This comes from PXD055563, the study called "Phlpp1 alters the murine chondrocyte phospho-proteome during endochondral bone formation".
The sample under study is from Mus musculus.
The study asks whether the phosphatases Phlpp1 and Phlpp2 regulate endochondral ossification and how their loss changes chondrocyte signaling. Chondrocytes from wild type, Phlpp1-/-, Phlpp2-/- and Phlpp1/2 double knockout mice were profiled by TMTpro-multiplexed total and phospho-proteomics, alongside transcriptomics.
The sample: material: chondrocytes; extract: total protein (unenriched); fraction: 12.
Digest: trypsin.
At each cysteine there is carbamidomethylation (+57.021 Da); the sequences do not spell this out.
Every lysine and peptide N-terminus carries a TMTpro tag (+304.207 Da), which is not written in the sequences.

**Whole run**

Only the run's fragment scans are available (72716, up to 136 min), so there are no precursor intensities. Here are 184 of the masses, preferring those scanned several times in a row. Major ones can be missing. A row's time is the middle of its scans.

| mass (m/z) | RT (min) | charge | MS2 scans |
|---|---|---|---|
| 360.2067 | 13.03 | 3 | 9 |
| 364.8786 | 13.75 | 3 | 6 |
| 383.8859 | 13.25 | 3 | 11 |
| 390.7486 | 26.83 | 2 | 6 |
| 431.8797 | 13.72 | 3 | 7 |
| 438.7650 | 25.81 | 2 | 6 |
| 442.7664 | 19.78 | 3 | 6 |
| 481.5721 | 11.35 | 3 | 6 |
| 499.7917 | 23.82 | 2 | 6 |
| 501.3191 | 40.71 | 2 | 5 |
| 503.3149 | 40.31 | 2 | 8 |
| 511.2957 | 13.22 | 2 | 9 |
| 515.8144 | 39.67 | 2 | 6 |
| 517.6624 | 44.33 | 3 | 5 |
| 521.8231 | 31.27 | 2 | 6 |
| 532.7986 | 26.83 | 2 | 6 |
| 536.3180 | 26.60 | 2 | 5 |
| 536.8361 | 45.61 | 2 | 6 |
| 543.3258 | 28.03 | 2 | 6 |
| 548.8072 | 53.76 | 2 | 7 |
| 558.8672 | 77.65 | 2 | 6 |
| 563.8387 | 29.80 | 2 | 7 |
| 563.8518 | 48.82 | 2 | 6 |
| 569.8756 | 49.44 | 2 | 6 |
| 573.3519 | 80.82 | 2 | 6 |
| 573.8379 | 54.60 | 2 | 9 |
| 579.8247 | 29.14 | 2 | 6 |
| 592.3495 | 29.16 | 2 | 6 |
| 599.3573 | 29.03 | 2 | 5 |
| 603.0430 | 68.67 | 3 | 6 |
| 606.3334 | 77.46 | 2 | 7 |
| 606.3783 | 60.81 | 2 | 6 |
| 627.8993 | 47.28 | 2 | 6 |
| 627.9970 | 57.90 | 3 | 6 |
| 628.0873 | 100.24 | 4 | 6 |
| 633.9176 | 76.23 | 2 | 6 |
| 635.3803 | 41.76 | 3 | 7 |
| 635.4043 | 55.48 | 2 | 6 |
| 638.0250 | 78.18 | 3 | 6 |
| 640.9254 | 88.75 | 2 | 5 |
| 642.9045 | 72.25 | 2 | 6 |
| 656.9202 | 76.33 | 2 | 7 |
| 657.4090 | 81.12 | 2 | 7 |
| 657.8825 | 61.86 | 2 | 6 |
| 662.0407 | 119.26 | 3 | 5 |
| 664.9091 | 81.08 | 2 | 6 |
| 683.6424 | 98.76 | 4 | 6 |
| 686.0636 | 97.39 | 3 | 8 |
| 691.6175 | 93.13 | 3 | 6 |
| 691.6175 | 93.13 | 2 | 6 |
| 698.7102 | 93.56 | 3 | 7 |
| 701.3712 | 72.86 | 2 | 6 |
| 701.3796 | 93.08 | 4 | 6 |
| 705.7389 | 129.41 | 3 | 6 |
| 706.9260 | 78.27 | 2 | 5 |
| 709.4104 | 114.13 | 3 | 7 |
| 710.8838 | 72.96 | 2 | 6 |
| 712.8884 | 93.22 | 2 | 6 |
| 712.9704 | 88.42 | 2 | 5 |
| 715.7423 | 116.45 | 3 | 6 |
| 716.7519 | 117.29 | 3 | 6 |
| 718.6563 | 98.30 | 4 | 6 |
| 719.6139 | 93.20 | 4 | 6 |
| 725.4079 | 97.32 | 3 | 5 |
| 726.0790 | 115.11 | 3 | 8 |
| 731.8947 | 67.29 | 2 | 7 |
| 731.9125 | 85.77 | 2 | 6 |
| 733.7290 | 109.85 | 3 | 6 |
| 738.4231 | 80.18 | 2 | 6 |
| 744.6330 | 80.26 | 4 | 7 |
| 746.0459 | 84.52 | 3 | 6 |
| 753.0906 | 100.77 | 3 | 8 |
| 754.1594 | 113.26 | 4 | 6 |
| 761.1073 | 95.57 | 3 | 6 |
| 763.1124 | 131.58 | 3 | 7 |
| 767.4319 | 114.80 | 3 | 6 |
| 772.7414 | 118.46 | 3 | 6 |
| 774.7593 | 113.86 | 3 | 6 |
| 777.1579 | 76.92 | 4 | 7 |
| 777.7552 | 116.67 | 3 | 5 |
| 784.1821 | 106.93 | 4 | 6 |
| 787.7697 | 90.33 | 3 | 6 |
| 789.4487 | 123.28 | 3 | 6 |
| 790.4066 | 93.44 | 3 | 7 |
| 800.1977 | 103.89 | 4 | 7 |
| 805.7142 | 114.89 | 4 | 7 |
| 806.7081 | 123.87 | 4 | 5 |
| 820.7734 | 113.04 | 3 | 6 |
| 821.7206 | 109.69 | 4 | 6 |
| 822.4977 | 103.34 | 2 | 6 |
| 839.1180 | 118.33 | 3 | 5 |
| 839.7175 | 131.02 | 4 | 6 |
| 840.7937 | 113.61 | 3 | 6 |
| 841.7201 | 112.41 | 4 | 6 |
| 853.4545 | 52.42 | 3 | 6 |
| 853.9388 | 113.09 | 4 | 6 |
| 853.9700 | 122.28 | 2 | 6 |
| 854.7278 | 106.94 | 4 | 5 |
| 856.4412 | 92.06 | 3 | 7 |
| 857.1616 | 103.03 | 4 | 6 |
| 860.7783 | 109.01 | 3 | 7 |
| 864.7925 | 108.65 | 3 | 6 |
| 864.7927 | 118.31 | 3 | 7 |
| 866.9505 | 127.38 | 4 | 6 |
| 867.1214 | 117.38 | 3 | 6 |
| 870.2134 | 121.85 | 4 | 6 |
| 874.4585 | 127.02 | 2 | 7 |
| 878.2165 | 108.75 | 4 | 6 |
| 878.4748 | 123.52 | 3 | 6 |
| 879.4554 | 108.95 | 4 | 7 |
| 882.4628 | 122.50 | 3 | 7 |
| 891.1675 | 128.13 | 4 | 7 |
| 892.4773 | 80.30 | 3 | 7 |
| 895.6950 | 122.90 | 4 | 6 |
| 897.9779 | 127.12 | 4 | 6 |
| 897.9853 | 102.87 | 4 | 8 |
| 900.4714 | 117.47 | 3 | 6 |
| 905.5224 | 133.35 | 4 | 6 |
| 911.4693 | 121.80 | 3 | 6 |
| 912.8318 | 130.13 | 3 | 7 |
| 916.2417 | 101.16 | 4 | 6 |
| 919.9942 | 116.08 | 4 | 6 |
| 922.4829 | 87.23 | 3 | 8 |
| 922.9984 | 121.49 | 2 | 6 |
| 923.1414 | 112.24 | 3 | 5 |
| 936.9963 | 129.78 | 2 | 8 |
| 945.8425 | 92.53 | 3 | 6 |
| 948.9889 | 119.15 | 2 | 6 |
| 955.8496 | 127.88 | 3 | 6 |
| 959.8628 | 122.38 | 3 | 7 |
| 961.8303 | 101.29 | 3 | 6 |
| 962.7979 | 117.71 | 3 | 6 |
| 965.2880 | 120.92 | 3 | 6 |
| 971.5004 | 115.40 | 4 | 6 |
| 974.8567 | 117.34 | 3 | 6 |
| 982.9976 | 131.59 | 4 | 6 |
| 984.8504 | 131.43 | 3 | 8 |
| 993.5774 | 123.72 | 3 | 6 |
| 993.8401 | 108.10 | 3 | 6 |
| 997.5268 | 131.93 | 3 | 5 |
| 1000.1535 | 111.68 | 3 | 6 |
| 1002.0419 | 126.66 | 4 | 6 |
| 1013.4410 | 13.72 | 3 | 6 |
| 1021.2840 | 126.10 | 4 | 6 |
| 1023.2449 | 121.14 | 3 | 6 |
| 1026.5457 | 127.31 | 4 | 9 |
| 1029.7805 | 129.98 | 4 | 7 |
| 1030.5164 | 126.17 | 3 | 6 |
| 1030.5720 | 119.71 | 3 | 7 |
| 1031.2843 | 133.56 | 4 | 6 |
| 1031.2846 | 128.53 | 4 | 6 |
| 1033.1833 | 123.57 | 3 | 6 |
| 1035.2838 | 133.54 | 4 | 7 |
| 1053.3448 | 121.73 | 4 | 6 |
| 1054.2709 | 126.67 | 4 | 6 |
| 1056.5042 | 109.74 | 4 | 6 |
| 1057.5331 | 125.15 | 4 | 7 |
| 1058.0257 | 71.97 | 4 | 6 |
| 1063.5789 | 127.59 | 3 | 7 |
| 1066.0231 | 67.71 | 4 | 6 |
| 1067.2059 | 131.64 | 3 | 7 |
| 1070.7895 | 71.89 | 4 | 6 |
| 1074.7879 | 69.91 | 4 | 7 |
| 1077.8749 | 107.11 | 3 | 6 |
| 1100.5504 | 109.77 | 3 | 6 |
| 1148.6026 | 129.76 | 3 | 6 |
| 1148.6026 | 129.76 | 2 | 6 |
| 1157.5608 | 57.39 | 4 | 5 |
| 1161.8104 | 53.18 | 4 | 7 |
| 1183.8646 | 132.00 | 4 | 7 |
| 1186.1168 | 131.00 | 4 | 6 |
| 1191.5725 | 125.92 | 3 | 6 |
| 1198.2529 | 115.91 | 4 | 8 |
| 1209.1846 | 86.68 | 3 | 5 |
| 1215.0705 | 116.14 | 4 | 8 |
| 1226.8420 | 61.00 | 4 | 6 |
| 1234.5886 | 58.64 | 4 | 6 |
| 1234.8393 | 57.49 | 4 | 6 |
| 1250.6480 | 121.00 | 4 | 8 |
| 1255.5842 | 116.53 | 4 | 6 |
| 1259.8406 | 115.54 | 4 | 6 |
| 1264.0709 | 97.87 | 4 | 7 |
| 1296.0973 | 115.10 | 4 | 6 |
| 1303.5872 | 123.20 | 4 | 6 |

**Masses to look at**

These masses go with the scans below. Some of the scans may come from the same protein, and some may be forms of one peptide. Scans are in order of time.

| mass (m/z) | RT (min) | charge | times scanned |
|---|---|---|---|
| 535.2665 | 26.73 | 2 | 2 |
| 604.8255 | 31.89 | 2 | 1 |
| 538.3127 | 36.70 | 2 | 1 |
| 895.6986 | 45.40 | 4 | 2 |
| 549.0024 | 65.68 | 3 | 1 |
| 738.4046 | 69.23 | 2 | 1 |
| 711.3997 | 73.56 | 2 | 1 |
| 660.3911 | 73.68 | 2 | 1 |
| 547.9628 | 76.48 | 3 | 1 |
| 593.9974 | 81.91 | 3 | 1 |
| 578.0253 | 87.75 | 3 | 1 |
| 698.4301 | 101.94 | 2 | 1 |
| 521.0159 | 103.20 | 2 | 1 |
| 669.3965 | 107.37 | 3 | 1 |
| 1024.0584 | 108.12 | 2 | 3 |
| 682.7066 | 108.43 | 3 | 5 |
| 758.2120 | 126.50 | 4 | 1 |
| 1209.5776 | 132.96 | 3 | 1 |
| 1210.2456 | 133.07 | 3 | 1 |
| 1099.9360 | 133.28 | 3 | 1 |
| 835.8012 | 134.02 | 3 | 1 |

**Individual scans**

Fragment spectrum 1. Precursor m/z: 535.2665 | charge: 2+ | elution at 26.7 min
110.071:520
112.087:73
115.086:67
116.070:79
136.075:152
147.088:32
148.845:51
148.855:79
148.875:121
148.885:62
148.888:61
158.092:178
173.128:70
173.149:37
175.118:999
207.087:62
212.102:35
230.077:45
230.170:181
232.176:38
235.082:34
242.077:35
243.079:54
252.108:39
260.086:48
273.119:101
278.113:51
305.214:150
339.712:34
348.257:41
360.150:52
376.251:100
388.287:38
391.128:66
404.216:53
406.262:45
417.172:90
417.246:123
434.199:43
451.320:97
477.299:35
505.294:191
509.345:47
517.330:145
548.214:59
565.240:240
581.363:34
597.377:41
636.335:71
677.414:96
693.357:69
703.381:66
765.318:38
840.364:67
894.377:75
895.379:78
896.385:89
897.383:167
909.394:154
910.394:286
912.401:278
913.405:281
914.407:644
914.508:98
Peak annotations:
  175.118 y1 +R
  434.199 y4 +GSD
  565.240 y5 +M
  376.251 b1 +A
  505.294 b2 +E
  636.335 b3 +M
  693.357 b4 +G
  158.092 y1-NH3
  273.119 y2-NH3
  360.150 y3-NH3
  417.172 y4-NH3
  548.214 y5-NH3
  348.257 a1
  477.299 a2
  242.077 int(GSD-H2O)
  260.086 int(GSD)
  391.128 int(MGSD)
  112.087 immonium R-NH3
  305.214 intact tag
Match: AEMGSDR
Conf.: 98%

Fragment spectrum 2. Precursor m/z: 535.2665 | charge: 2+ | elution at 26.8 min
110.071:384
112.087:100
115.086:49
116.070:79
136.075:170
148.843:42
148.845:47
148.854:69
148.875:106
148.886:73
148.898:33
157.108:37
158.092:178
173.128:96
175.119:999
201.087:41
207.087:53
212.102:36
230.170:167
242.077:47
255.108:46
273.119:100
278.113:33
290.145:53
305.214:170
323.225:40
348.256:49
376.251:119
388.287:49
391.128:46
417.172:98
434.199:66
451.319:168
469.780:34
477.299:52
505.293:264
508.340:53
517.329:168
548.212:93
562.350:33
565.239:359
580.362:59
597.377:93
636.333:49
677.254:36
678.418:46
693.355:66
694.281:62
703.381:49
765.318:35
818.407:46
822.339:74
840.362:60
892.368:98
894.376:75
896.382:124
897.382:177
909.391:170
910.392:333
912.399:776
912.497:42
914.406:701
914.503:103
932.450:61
Same precursor as scan 1 and at about the same time. The peaks in common include scan 1's b1, b2, b3, b4, y1, y4 and y5.
Peak annotations:
  175.119 y1 +R
  290.145 y2 +D
  434.199 y4 +GS
  565.239 y5 +M
  694.281 y6 +E
  376.251 b1 +A
  505.293 b2 +E
  636.333 b3 +M
  693.355 b4 +G
  157.108 y1-H2O
  158.092 y1-NH3
  273.119 y2-NH3
  417.172 y4-NH3
  548.212 y5-NH3
  677.254 y6-NH3
  348.256 a1
  477.299 a2
  391.128 int(MGSD)
  112.087 immonium R-NH3
  305.214 intact tag
Match: AEMGSDR
Conf.: 99%

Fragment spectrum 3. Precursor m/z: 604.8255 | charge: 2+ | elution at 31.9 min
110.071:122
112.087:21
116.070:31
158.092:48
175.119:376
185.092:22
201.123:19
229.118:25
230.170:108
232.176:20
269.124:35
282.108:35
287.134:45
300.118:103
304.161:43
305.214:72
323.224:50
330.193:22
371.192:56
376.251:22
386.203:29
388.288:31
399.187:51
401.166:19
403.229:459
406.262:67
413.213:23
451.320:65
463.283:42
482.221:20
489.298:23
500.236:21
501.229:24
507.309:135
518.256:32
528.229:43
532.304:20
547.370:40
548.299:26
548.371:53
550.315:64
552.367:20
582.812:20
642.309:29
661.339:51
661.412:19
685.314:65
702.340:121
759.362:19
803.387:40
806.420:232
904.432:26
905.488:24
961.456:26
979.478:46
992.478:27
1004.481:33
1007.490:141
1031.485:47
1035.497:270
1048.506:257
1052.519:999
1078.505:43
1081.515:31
Peak annotations:
  175.119 y1 +R
  304.161 y2 +E
  403.229 y3 +V
  518.256 y4 +D
  702.340 y6 +PS
  803.387 y7 +T
  406.262 b1 +T
  507.309 b2 +T
  806.420 b5 +PSD
  905.488 b6 +V
  158.092 y1-NH3
  287.134 y2-NH3
  386.203 y3-NH3
  501.229 y4-NH3
  685.314 y6-NH3
  489.298 b2-H2O
  282.108 int(PSD-H2O)
  300.118 int(PSD)
  399.187 int(PSDV)
  401.166 int(TPSD)
  528.229 int(PSDVE)
  112.087 immonium R-NH3
  305.214 intact tag
Match: TTPSDVER
Conf.: 99%

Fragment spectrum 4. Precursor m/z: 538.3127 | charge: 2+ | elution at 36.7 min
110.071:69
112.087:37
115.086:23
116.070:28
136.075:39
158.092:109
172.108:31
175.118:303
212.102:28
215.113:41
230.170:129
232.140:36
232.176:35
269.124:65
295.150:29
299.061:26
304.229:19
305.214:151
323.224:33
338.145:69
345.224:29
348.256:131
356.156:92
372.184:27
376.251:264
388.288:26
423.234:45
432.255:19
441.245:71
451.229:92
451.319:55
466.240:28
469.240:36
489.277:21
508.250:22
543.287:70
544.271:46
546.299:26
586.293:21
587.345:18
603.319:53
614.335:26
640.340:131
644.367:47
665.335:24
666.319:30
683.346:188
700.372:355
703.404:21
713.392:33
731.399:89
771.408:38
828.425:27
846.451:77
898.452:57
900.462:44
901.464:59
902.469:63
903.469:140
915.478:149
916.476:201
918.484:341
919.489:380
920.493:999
Peak annotations:
  175.118 y1 +R
  232.140 y2 +G
  345.224 y3 +L
  432.255 y4 +S
  489.277 y5 +G
  546.299 y6 +G
  603.319 y7 +G
  700.372 y8 +P
  376.251 b1 +A
  587.345 b4 +PGG
  644.367 b5 +G
  731.399 b6 +S
  158.092 y1-NH3
  215.113 y2-NH3
  586.293 y7-NH3
  683.346 y8-NH3
  713.392 b6-H2O
  348.256 a1
  703.404 a6
  212.102 int(PGG)
  269.124 int(PGGG)
  356.156 int(PGGGS)
  469.240 int(PGGGSL)
  112.087 immonium R-NH3
  305.214 intact tag
Match: APGGGSLGR
Conf.: 99%

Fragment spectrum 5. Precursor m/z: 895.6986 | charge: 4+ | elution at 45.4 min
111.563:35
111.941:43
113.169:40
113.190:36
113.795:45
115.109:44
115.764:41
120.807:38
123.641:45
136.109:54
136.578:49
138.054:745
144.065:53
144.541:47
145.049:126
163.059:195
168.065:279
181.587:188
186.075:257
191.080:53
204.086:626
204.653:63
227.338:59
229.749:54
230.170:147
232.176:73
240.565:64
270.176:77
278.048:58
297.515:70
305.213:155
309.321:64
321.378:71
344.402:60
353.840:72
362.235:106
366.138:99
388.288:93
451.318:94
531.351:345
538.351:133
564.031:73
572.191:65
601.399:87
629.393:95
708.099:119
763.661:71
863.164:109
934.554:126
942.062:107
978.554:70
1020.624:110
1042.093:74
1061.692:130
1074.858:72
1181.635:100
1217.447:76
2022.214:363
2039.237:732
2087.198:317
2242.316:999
Peak annotations:
  451.318 y1 +K
  538.351 y2 +S
  978.554 y6
  362.235 b1 +G
  629.393 b4 +PGI
  1061.692 b5 +K
  531.351 b5 2+
  601.399 a4
  138.054 HexNAc fragment
  144.065 HexNAc fragment
  168.065 HexNAc-2H2O
  186.075 HexNAc-H2O
  204.086 HexNAc
  366.138 HexHexNAc
  2039.237 Y0
  2242.316 Y1
  305.213 intact tag
Match: GPGIKPN(+1540.53)QTSK
Conf.: 90%

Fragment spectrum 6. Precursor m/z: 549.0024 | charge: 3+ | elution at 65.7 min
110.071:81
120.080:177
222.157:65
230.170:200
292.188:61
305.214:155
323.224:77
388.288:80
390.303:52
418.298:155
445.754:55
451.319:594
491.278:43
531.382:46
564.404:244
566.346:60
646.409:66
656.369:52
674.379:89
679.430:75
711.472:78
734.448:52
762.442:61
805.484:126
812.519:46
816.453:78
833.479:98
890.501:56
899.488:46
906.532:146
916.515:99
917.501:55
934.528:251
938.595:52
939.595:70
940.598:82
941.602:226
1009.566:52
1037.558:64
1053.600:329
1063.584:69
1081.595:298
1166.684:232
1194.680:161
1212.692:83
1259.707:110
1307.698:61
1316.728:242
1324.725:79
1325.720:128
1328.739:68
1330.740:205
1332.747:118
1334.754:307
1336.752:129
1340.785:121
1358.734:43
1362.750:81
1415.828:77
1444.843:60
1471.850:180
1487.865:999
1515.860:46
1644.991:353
Peak annotations:
  451.319 y1 +K
  564.404 y2 +L
  711.472 y3 +F
  812.519 y4 +T
  762.442 b4
  833.479 b5 +A
  934.528 b6 +T
  1081.595 b7 +F
  1194.680 b8 +L
  1166.684 y8-H2O
  674.379 b3-NH3
  816.453 b5-NH3
  916.515 b6-H2O
  917.501 b6-NH3
  1063.584 b7-H2O
  734.448 a4
  805.484 a5
  906.532 a6
  1053.600 a7
  1644.991 p
  120.080 immonium F
  305.214 intact tag
Match: RETAATFLK
Conf.: 99%

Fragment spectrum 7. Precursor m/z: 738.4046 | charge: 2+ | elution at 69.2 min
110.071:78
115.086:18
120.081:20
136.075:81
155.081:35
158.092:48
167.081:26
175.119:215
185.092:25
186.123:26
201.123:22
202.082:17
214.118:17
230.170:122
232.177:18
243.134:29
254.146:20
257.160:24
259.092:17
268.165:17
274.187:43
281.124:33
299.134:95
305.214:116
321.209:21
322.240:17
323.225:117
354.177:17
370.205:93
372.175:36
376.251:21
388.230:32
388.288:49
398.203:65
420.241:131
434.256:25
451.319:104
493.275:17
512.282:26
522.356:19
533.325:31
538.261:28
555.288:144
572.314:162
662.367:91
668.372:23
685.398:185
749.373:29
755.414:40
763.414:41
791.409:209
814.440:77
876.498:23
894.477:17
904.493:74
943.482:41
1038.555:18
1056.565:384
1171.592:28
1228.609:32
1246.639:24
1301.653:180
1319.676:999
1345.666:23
Peak annotations:
  175.119 y1 +R
  274.187 y2 +V
  388.230 y3 +N
  572.314 y5 +PS
  685.398 y6 +I
  814.440 y7 +E
  943.482 y8 +E
  1056.565 y9 +L
  420.241 b1 +D
  533.325 b2 +L
  662.367 b3 +E
  791.409 b4 +E
  904.493 b5 +I
  158.092 y1-NH3
  257.160 y2-NH3
  555.288 y5-NH3
  668.372 y6-NH3
  1038.555 y9-H2O
  763.414 a4
  876.498 a5
  281.124 int(PSN-H2O)
  299.134 int(PSN)
  372.175 int(LEE)
  398.203 int(PSNV)
  305.214 intact tag
Match: DLEEIPSNVR
Conf.: 99%

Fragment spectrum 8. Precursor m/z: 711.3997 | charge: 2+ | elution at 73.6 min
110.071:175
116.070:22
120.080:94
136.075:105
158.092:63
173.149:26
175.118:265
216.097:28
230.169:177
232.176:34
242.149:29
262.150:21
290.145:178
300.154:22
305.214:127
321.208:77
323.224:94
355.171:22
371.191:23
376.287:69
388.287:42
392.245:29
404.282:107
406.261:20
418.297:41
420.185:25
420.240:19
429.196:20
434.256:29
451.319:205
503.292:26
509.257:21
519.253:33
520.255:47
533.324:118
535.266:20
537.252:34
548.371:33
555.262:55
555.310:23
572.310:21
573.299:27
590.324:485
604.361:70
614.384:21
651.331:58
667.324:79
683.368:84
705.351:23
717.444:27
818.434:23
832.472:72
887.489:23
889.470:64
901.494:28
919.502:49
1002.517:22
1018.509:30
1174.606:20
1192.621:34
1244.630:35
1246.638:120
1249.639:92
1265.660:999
Peak annotations:
  175.118 y1 +R
  262.150 y2 +S
  503.292 y4 +LQ
  590.324 y5 +S
  705.351 y6 +D
  818.434 y7 +L
  889.470 y8 +A
  1018.509 y9 +E
  404.282 b1 +V
  533.324 b2 +E
  604.361 b3 +A
  717.444 b4 +L
  832.472 b5 +D
  919.502 b6 +S
  158.092 y1-NH3
  572.310 y5-H2O
  573.299 y5-NH3
  901.494 b6-H2O
  376.287 a1
  300.154 int(ALD)
  429.196 int(EALD)
  305.214 intact tag
Match: VEALDSLQSR
Conf.: 99%

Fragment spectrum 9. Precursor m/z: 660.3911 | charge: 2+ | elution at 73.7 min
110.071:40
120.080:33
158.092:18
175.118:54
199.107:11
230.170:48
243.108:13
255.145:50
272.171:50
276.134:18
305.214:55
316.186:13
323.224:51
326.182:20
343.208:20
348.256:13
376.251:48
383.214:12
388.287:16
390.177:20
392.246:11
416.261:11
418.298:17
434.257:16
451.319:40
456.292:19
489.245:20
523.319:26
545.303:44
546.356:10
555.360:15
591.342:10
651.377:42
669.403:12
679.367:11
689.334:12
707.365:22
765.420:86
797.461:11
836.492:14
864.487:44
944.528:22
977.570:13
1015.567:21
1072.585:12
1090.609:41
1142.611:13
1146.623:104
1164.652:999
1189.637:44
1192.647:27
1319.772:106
Peak annotations:
  175.118 y1 +R
  272.171 y2 +P
  343.208 y3 +A
  456.292 y4 +I
  555.360 y5 +V
  669.403 y6 +N
  797.461 y7 +Q
  944.528 y8 +F
  376.251 b1 +A
  523.319 b2 +F
  651.377 b3 +Q
  765.420 b4 +N
  864.487 b5 +V
  977.570 b6 +I
  158.092 y1-NH3
  255.145 y2-NH3
  326.182 y3-NH3
  348.256 a1
  836.492 a5
  1319.772 p
  390.177 int(FQN)
  489.245 int(FQNV)
  120.080 immonium F
  305.214 intact tag
Match: AFQNVIAPR
Conf.: 99%

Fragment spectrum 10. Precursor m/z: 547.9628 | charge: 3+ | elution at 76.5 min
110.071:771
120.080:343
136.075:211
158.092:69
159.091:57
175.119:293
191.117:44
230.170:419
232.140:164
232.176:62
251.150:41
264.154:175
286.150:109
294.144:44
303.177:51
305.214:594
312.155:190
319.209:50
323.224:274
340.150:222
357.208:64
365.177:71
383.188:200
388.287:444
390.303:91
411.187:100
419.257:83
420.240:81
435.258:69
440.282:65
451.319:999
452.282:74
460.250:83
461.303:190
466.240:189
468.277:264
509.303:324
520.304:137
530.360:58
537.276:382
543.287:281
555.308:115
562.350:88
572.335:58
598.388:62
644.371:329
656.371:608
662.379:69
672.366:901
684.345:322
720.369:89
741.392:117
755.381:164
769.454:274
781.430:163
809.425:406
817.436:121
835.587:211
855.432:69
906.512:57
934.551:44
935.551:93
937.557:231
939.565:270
Peak annotations:
  175.119 y1 +R
  232.140 y2 +G
  460.250 y4 +VE
  720.369 y6 +IM(+15.99)
  452.282 b1 +F
  509.303 b2 +G
  672.366 b3 +Y
  809.425 b4 +H
  158.092 y1-NH3
  543.287 y5-CH4SO
  656.371 y6-CH4SO
  769.454 y7-CH4SO
  906.512 y8-CH4SO
  644.371 a3
  781.430 a4
  110.071 immonium H
  120.080 immonium F
  136.075 immonium Y
  305.214 intact tag
Match: FGYHIIM(+15.99)VEGR
Conf.: 99%

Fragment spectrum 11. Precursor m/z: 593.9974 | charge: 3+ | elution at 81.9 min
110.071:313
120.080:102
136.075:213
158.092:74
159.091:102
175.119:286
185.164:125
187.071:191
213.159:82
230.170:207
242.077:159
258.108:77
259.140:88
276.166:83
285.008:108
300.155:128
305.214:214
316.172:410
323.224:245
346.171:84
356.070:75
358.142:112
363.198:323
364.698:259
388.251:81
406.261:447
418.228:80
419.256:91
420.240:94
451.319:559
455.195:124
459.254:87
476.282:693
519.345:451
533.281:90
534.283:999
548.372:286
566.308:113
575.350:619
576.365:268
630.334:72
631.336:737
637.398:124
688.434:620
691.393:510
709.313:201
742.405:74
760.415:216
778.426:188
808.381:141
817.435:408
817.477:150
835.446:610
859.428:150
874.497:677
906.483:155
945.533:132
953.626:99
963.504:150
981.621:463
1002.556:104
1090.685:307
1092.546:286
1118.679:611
Peak annotations:
  175.119 y1 +R
  276.166 y2 +T
  363.198 y3 +S
  476.282 y4 +L
  575.350 y5 +V
  688.434 y6 +L
  817.477 y7 +E
  874.497 y8 +G
  945.533 y9 +A
  1002.556 y10 +G
  406.261 b1 +T
  519.345 b2 +L
  576.365 b3 +G
  691.393 b4 +D
  778.426 b5 +S
  835.446 b6 +G
  906.483 b7 +A
  963.504 b8 +G
  1092.546 b9 +E
  158.092 y1-NH3
  259.140 y2-NH3
  346.171 y3-NH3
  459.254 y4-NH3
  760.415 b5-H2O
  817.435 b6-H2O
  548.372 a3
  185.164 int(LV-CO)
  187.071 int(GE)
  213.159 int(LV)
  258.108 int(AGE)
  300.155 int(GEL)
  305.214 intact tag
Match: TLGDSGAGELVLSTR
Conf.: 99%

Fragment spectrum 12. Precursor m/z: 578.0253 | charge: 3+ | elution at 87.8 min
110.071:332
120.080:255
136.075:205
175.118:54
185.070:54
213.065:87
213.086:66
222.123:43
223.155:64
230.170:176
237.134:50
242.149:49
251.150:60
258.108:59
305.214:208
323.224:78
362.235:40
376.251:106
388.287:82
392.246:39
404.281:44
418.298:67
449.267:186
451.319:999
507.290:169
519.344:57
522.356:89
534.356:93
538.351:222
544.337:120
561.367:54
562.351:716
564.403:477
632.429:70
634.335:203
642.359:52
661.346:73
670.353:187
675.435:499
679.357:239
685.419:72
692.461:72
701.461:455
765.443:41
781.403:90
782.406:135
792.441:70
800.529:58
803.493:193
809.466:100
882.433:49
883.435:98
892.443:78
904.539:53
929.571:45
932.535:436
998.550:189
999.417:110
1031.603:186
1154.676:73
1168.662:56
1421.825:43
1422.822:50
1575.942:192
Peak annotations:
  451.319 y1 +K
  564.403 y2 +L
  701.461 y3 +H
  800.529 y4 +V
  929.571 y5 +E
  362.235 b1 +G
  449.267 b2 +S
  562.351 b3 +I
  675.435 b4 +L
  803.493 b5 +Q
  932.535 b6 +E
  1031.603 b7 +V
  1168.662 b8 +H
  544.337 b3-H2O
  534.356 a3
  904.539 a6
  223.155 int(HL-CO)
  237.134 int(VH)
  242.149 int(LQ)
  251.150 int(HL)
  258.108 int(QE)
  110.071 immonium H
  305.214 intact tag
Match: GSILQEVHLK
Conf.: 99%

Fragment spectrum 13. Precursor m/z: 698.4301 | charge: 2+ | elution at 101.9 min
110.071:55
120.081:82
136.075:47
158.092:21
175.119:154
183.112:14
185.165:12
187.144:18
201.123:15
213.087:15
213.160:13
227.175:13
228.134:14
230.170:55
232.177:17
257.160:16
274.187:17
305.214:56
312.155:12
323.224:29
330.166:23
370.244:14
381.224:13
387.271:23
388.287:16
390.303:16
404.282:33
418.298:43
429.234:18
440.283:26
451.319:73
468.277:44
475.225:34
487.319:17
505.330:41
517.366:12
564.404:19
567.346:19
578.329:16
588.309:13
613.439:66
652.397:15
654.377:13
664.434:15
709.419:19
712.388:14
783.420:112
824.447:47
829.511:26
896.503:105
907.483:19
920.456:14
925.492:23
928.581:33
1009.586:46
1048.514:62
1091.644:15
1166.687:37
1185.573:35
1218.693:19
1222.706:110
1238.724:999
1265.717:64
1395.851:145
Peak annotations:
  175.119 y1 +R
  274.187 y2 +V
  387.271 y3 +L
  613.439 y5 +LI
  829.511 y7 +SE
  928.581 y8 +V
  468.277 b1 +Y
  567.346 b2 +V
  654.377 b3 +S
  783.420 b4 +E
  896.503 b5 +L
  1009.586 b6 +I
  158.092 y1-NH3
  257.160 y2-NH3
  370.244 y3-NH3
  440.283 a1
  1395.851 p
  312.155 int(SEL-H2O)
  330.166 int(SEL)
  429.234 int(VSEL)
  136.075 immonium Y
  305.214 intact tag
Match: YVSELILVR
Conf.: 99%

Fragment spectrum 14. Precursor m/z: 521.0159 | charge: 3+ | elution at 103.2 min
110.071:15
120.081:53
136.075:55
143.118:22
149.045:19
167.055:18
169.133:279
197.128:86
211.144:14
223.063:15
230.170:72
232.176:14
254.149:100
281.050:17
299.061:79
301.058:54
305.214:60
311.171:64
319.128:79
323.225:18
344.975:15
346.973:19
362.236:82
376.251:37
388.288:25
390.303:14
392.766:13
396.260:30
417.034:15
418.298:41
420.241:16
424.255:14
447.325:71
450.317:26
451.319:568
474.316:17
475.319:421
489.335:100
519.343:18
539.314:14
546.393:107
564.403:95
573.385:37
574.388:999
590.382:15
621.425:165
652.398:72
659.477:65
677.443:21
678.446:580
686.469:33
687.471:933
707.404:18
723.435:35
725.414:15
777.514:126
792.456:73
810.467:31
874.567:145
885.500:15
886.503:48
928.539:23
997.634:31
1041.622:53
Peak annotations:
  451.319 y1 +K
  564.403 y2 +I
  621.425 y3 +G
  678.446 y4 +G
  777.514 y5 +V
  874.567 y6 +P
  362.236 b1 +G
  475.319 b2 +L
  574.388 b3 +V
  687.471 b4 +L
  997.634 b8
  447.325 a2
  546.393 a3
  659.477 a4
  169.133 int(PV-CO)
  197.128 int(PV)
  211.144 int(LP)
  254.149 int(PVG)
  311.171 int(PVGG)
  424.255 int(PVGGI)
  305.214 intact tag
Match: GLVLPVGGIK
Conf.: 99%

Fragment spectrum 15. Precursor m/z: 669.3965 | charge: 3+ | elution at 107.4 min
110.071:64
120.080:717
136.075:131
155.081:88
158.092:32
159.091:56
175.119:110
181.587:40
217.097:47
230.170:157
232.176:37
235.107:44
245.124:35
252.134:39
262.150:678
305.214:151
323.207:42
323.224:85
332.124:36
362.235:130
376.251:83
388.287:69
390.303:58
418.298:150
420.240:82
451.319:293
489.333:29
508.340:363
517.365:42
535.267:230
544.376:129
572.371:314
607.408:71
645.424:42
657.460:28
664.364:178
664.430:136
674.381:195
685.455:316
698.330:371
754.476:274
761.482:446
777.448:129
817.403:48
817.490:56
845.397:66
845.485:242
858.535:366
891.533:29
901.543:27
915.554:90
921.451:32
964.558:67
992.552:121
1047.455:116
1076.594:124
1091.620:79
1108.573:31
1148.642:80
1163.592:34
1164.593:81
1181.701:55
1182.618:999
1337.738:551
Peak annotations:
  451.319 y1 +K
  508.340 y2 +G
  607.408 y3 +V
  664.430 y4 +G
  761.482 y5 +P
  858.535 y6 +P
  915.554 y7 +G
  362.235 b1 +G
  572.371 b3 +PI
  685.455 b4 +L
  845.485 b5 +C
  992.552 b6 +F
  1091.620 b7 +V
  1148.642 b8 +G
  544.376 a3
  657.460 a4
  817.490 a5
  964.558 a6
  252.134 int(GPP)
  120.080 immonium F
  305.214 intact tag
Match: GPILCFVGPPGVGK
Conf.: 99%
Likely also present: LMDLLADSR, charge 2, m/z 669.37; its peaks: y1 175.119, y2 262.150, b3 664.364, y6 674.381, b4 777.448, b7 1076.594

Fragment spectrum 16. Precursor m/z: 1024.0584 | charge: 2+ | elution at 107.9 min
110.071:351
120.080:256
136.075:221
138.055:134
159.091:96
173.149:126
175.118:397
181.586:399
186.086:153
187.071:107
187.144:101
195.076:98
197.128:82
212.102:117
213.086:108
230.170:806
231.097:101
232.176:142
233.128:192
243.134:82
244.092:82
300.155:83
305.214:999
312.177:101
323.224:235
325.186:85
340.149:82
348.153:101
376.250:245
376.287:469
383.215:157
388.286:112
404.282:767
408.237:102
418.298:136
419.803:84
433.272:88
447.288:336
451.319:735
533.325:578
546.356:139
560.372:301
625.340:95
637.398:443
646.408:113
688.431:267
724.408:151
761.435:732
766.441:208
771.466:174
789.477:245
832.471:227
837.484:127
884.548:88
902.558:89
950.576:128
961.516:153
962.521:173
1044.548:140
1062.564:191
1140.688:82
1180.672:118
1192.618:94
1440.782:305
Peak annotations:
  451.319 y1 +K
  637.398 y2 +W
  766.441 y3 +E
  837.484 y4 +A
  404.282 b1 +V
  533.325 b2 +E
  646.408 b3 +L
  761.435 b4 +D
  832.471 b5 +A
  961.516 b6 +E
  1062.564 b7 +T
  1044.548 b7-H2O
  376.287 a1
  300.155 int(LDA)
  348.153 int(FAE)
  120.080 immonium F
  159.091 immonium W
  305.214 intact tag
  962.521 b6 M+1
Match: VELDAETFAEWK selected as M+1
Conf.: 99%

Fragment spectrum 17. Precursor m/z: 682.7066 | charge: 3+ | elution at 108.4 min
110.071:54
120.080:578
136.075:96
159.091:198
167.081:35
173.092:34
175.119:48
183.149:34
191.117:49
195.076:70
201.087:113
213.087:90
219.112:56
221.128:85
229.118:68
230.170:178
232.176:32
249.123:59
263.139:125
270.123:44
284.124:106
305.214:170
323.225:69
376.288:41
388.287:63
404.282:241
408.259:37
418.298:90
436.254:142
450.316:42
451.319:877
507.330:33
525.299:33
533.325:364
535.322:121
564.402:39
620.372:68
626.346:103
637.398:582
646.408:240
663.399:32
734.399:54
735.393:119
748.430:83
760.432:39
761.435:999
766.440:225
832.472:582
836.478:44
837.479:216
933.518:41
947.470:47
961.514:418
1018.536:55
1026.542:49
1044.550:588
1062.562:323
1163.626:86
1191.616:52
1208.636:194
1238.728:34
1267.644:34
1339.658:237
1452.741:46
Peak annotations:
  451.319 y1 +K
  637.398 y2 +W
  766.440 y3 +E
  837.479 y4 +A
  404.282 b1 +V
  533.325 b2 +E
  646.408 b3 +L
  761.435 b4 +D
  832.472 b5 +A
  961.514 b6 +E
  1062.562 b7 +T
  620.372 y2-NH3
  748.430 y3-H2O
  1044.550 b7-H2O
  1191.616 b8-H2O
  376.288 a1
  933.518 a6
  173.092 int(AE-CO)
  191.117 int(FA-CO)
  201.087 int(AE)
  219.112 int(FA)
  221.128 int(TF-CO)
  229.118 int(LD)
  249.123 int(TF)
  120.080 immonium F
  159.091 immonium W
  305.214 intact tag
Match: VELDAETFAEWK
Conf.: 99%

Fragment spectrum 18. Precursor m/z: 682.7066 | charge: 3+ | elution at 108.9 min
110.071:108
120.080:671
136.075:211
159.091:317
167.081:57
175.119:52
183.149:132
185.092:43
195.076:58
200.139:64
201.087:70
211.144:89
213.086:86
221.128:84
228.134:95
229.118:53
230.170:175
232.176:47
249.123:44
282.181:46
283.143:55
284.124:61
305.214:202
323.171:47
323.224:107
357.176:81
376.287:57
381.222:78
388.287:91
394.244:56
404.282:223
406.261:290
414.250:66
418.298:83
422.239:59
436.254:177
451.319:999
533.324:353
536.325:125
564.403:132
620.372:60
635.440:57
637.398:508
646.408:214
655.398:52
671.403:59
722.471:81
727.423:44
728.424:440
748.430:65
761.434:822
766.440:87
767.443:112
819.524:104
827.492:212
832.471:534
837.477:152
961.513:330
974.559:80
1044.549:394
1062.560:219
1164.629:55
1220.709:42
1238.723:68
Same precursor as scan 17 and at about the same time. Shared peaks include scan 17's b4, b5, b6, b7, y1, y2, y3 and y4.
Peak annotations:
  451.319 y1 +K
  637.398 y2 +W
  766.440 y3 +E
  837.477 y4 +A
  404.282 b1 +V
  533.324 b2 +E
  646.408 b3 +L
  761.434 b4 +D
  832.471 b5 +A
  961.513 b6 +E
  1062.560 b7 +T
  620.372 y2-NH3
  748.430 y3-H2O
  1044.549 b7-H2O
  376.287 a1
  201.087 int(AE)
  221.128 int(TF-CO)
  229.118 int(LD)
  249.123 int(TF)
  120.080 immonium F
  159.091 immonium W
  305.214 intact tag
Match: VELDAETFAEWK
Conf.: 99%

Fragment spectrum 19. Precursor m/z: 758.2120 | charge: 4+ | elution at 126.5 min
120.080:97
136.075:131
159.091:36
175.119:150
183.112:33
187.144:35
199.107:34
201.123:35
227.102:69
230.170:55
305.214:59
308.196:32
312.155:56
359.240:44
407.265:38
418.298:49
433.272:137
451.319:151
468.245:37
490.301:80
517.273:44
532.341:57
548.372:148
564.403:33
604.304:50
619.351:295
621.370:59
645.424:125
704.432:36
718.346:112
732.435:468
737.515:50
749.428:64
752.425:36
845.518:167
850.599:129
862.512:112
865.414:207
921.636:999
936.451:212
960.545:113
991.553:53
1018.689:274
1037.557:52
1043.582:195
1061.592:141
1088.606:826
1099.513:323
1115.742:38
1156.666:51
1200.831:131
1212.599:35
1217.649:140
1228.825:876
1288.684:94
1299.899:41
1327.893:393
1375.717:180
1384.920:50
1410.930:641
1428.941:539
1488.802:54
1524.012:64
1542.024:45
Peak annotations:
  175.119 y1 +R
  359.240 y3 +AL
  621.370 y5 +YV
  749.428 y6 +Q
  862.512 y7 +L
  991.553 y8 +E
  1088.606 y9 +P
  1217.649 y10 +E
  1288.684 y11 +A
  1375.717 y12 +S
  1488.802 y13 +L
  737.515 b1 +K
  850.599 b2 +L
  921.636 b3 +A
  1018.689 b4 +P
  1115.742 b5 +P
  1228.825 b6 +L
  1327.893 b7 +V
  1428.941 b8 +T
  1542.024 b9 +L
  1410.930 b8-H2O
  1524.012 b9-H2O
  1200.831 a6
  1299.899 a7
  183.112 int(VT-H2O)
  199.107 int(EP-CO)
  201.123 int(VT)
  227.102 int(EP)
  308.196 int(PPL)
  407.265 int(PPLV)
  468.245 int(PELQ)
  136.075 immonium Y
  305.214 intact tag
Match: KLAPPLVTLLSAEPELQYVALR
Conf.: 99%

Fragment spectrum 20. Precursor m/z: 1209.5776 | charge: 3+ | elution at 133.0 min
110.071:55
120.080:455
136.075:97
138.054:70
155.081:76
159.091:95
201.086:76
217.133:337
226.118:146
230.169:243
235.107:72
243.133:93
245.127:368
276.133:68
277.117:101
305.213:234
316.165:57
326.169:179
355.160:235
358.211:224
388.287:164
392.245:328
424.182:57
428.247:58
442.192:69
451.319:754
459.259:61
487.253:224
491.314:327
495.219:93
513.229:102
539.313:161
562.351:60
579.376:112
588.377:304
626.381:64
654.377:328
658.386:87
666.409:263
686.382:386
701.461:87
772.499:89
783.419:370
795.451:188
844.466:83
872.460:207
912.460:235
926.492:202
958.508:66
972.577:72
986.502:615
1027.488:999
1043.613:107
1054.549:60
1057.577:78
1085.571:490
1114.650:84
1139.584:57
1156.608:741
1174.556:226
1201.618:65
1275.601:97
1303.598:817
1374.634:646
Peak annotations:
  451.319 y1 +K
  579.376 y2 +Q
  666.409 y3 +S
  795.451 y4 +E
  926.492 y5 +M
  1054.549 y6 +Q
  1201.618 y7 +F
  392.245 b1 +S
  491.314 b2 +V
  654.377 b3 +Y
  783.419 b4 +E
  912.460 b5 +E
  1027.488 b6 +D
  1174.556 b7 +F
  1303.598 b8 +E
  1374.634 b9 +A
  562.351 y2-NH3
  626.381 a3
  1275.601 a8
  201.086 int(EA)
  217.133 int(PF-CO)
  243.133 int(LE)
  245.127 int(PF)
  276.133 int(FQ)
  277.117 int(FE)
  316.165 int(APF)
  358.211 int(PFL)
  424.182 int(EFF)
  487.253 int(PFLE)
  495.219 int(AEFF)
  120.080 immonium F
  136.075 immonium Y
  305.213 intact tag
Match: SVYEEDFEAPFLEMSAEFFQMESQK
Conf.: 99%

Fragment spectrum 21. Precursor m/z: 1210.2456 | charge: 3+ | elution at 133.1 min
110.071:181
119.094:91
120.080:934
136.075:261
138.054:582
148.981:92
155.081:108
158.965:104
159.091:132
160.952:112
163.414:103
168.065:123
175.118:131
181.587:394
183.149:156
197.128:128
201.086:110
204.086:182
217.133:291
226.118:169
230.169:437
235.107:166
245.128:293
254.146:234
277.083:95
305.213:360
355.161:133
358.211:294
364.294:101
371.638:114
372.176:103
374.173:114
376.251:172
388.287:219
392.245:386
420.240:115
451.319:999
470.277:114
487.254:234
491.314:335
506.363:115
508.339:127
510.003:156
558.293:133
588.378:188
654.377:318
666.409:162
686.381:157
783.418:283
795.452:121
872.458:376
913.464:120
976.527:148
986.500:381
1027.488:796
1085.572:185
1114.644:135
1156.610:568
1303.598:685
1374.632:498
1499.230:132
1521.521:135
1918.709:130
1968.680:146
Peak annotations:
  451.319 y1 +K
  666.409 y3 +SQ
  795.452 y4 +E
  392.245 b1 +S
  491.314 b2 +V
  654.377 b3 +Y
  783.418 b4 +E
  1027.488 b6 +ED
  1303.598 b8 +FE
  1374.632 b9 +A
  358.211 int(PFL)
  374.173 int(LEM)
  487.254 int(PFLE)
  120.080 immonium F
  136.075 immonium Y
  305.213 intact tag
Match: SVYEEDFEAPFLEMSAEFFQMESQK selected as M+2
Conf.: 90%

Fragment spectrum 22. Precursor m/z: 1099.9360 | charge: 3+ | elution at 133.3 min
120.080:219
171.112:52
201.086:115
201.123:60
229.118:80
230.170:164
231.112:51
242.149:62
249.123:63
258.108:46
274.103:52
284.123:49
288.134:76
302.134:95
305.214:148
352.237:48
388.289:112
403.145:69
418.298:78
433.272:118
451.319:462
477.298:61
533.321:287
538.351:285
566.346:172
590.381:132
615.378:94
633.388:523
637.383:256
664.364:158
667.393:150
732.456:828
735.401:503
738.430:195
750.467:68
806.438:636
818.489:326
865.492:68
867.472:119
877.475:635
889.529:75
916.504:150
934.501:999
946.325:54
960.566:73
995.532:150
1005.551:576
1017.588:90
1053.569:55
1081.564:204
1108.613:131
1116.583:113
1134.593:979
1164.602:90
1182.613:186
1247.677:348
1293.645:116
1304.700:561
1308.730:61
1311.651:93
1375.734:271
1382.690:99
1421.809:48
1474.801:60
Peak annotations:
  451.319 y1 +K
  538.351 y2 +S
  667.393 y3 +E
  738.430 y4 +A
  867.472 y5 +E
  995.532 y6 +Q
  1108.613 y7 +L
  1308.730 y9 +SL
  1421.809 y10 +I
  433.272 b1 +Q
  633.388 b3 +TV
  732.456 b4 +V
  1005.551 b7 +SDA
  1134.593 b8 +E
  1247.677 b9 +L
  1304.700 b10 +G
  1375.734 b11 +A
  1474.801 b12 +V
  615.378 b3-H2O
  916.504 b6-H2O
  1116.583 b8-H2O
  171.112 int(LG)
  201.086 int(AE)
  201.123 int(TV)
  229.118 int(VE)
  242.149 int(LQ)
  258.108 int(QE)
  274.103 int(SDA)
  284.123 int(VSD-H2O)
  302.134 int(VSD)
  403.145 int(SDAE)
  305.214 intact tag
Match: QTVVSDAELGAVESSVISLLQEAESK
Conf.: 99%

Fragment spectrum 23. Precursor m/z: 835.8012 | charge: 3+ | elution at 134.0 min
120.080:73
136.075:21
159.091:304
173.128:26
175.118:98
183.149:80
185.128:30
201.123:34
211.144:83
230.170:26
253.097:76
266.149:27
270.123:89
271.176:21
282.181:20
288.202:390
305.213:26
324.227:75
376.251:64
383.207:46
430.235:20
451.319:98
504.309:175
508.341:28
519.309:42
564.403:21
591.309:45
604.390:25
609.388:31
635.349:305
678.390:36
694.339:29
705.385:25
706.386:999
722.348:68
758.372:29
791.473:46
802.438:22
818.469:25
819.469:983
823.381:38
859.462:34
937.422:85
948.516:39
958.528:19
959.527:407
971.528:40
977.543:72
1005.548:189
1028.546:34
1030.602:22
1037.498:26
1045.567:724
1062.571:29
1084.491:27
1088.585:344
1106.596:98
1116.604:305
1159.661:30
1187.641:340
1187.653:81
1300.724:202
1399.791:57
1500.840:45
Peak annotations:
  175.118 y1 +R
  288.202 y2 +L
  591.309 y5 +STD
  722.348 y6 +M
  948.516 y8 +LL
  1045.567 y9 +P
  1116.604 y10 +A
  1187.641 y11 +A
  1300.724 y12 +L
  1399.791 y13 +V
  1500.840 y14 +T
  376.251 b1 +A
  504.309 b2 +Q
  635.349 b3 +M
  706.386 b4 +A
  819.469 b5 +L
  1005.548 b6 +W
  1106.596 b7 +T
  271.176 y2-NH3
  1028.546 y9-NH3
  802.438 b5-NH3
  1088.585 b7-H2O
  1187.653 b8-H2O
  678.390 a4
  791.473 a5
  173.128 int(TV-CO)
  183.149 int(PL-CO)
  185.128 int(AL)
  201.123 int(TV)
  211.144 int(PL)
  282.181 int(APL)
  324.227 int(PLL)
  159.091 immonium W
  305.213 intact tag
Match: AQMALWTVLAAPLLMSTDLR
Conf.: 99%
Likely also present: EMEENFALEAANYQDTIGR, charge 3, m/z 835.73; its peaks: b3 694.339, b4 823.381, b5 937.422, y9 1037.498, b6 1084.491

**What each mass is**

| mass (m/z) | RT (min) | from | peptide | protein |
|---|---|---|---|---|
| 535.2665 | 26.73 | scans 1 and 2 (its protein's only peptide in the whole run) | AEMGSDR | Dhrsx (rests on one peptide) |
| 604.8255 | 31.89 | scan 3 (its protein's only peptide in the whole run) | TTPSDVER | Stard13 (rests on one peptide) |
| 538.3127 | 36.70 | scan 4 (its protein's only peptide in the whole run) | APGGGSLGR | Lsg1 (rests on one peptide) |
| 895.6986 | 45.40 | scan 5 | GPGIKPN(+1540.53)QTSK | Gns |
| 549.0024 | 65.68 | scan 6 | RETAATFLK | Nploc4 |
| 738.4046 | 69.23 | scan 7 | DLEEIPSNVR | Lonp2 |
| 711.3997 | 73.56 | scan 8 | VEALDSLQSR | Mfn2 |
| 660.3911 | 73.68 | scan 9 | AFQNVIAPR | Gns |
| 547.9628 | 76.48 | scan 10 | FGYHIIM(+15.99)VEGR | Pin4 |
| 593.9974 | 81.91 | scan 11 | TLGDSGAGELVLSTR | Pdgfrb |
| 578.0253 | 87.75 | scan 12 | GSILQEVHLK | Wdr11 |
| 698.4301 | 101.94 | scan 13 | YVSELILVR | Pdgfrb |
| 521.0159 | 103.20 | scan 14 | GLVLPVGGIK | Lonp2 |
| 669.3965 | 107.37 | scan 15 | GPILCFVGPPGVGK | Lonp2 |
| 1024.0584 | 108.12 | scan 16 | VELDAETFAEWK selected as M+1 | Naga |
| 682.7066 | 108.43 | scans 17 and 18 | VELDAETFAEWK | Naga |
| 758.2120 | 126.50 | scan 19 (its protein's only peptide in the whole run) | KLAPPLVTLLSAEPELQYVALR | Ap1b1 (rests on one peptide) |
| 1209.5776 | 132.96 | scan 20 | SVYEEDFEAPFLEMSAEFFQMESQK | Cul3 |
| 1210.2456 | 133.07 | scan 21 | SVYEEDFEAPFLEMSAEFFQMESQK selected as M+2 | Cul3 |
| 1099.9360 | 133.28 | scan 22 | QTVVSDAELGAVESSVISLLQEAESK | Wdr11 |
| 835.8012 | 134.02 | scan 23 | AQMALWTVLAAPLLMSTDLR | Naga |

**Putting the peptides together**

- Scans 5 and 9: 2 peptides of N-acetylglucosamine-6-sulfatase (Gns, Q8BFR4). These scans cover residues 239-247 and 348-358 of its 544 residues.
- Scans 7, 14 and 15: 3 peptides of Lon protease homolog 2, peroxisomal (Lonp2, Q9DBN5). These scans cover residues 368-381, 775-784 and 807-816 of its 852 residues.
- Scans 11 and 13: 2 peptides of Platelet-derived growth factor receptor beta (Pdgfrb, P05622). These scans cover residues 355-369 and 376-384 of its 1098 residues.
- Scans 12 and 22: 2 peptides of WD repeat-containing protein 11 (Wdr11, Q8K1X1). These scans cover residues 443-452 and 640-665 of its 1223 residues.
- Scans 16, 17, 18 and 23: 2 peptides of Alpha-N-acetylgalactosaminidase (Naga, Q9QWR8). These scans cover residues 138-149 and 268-287 of its 415 residues.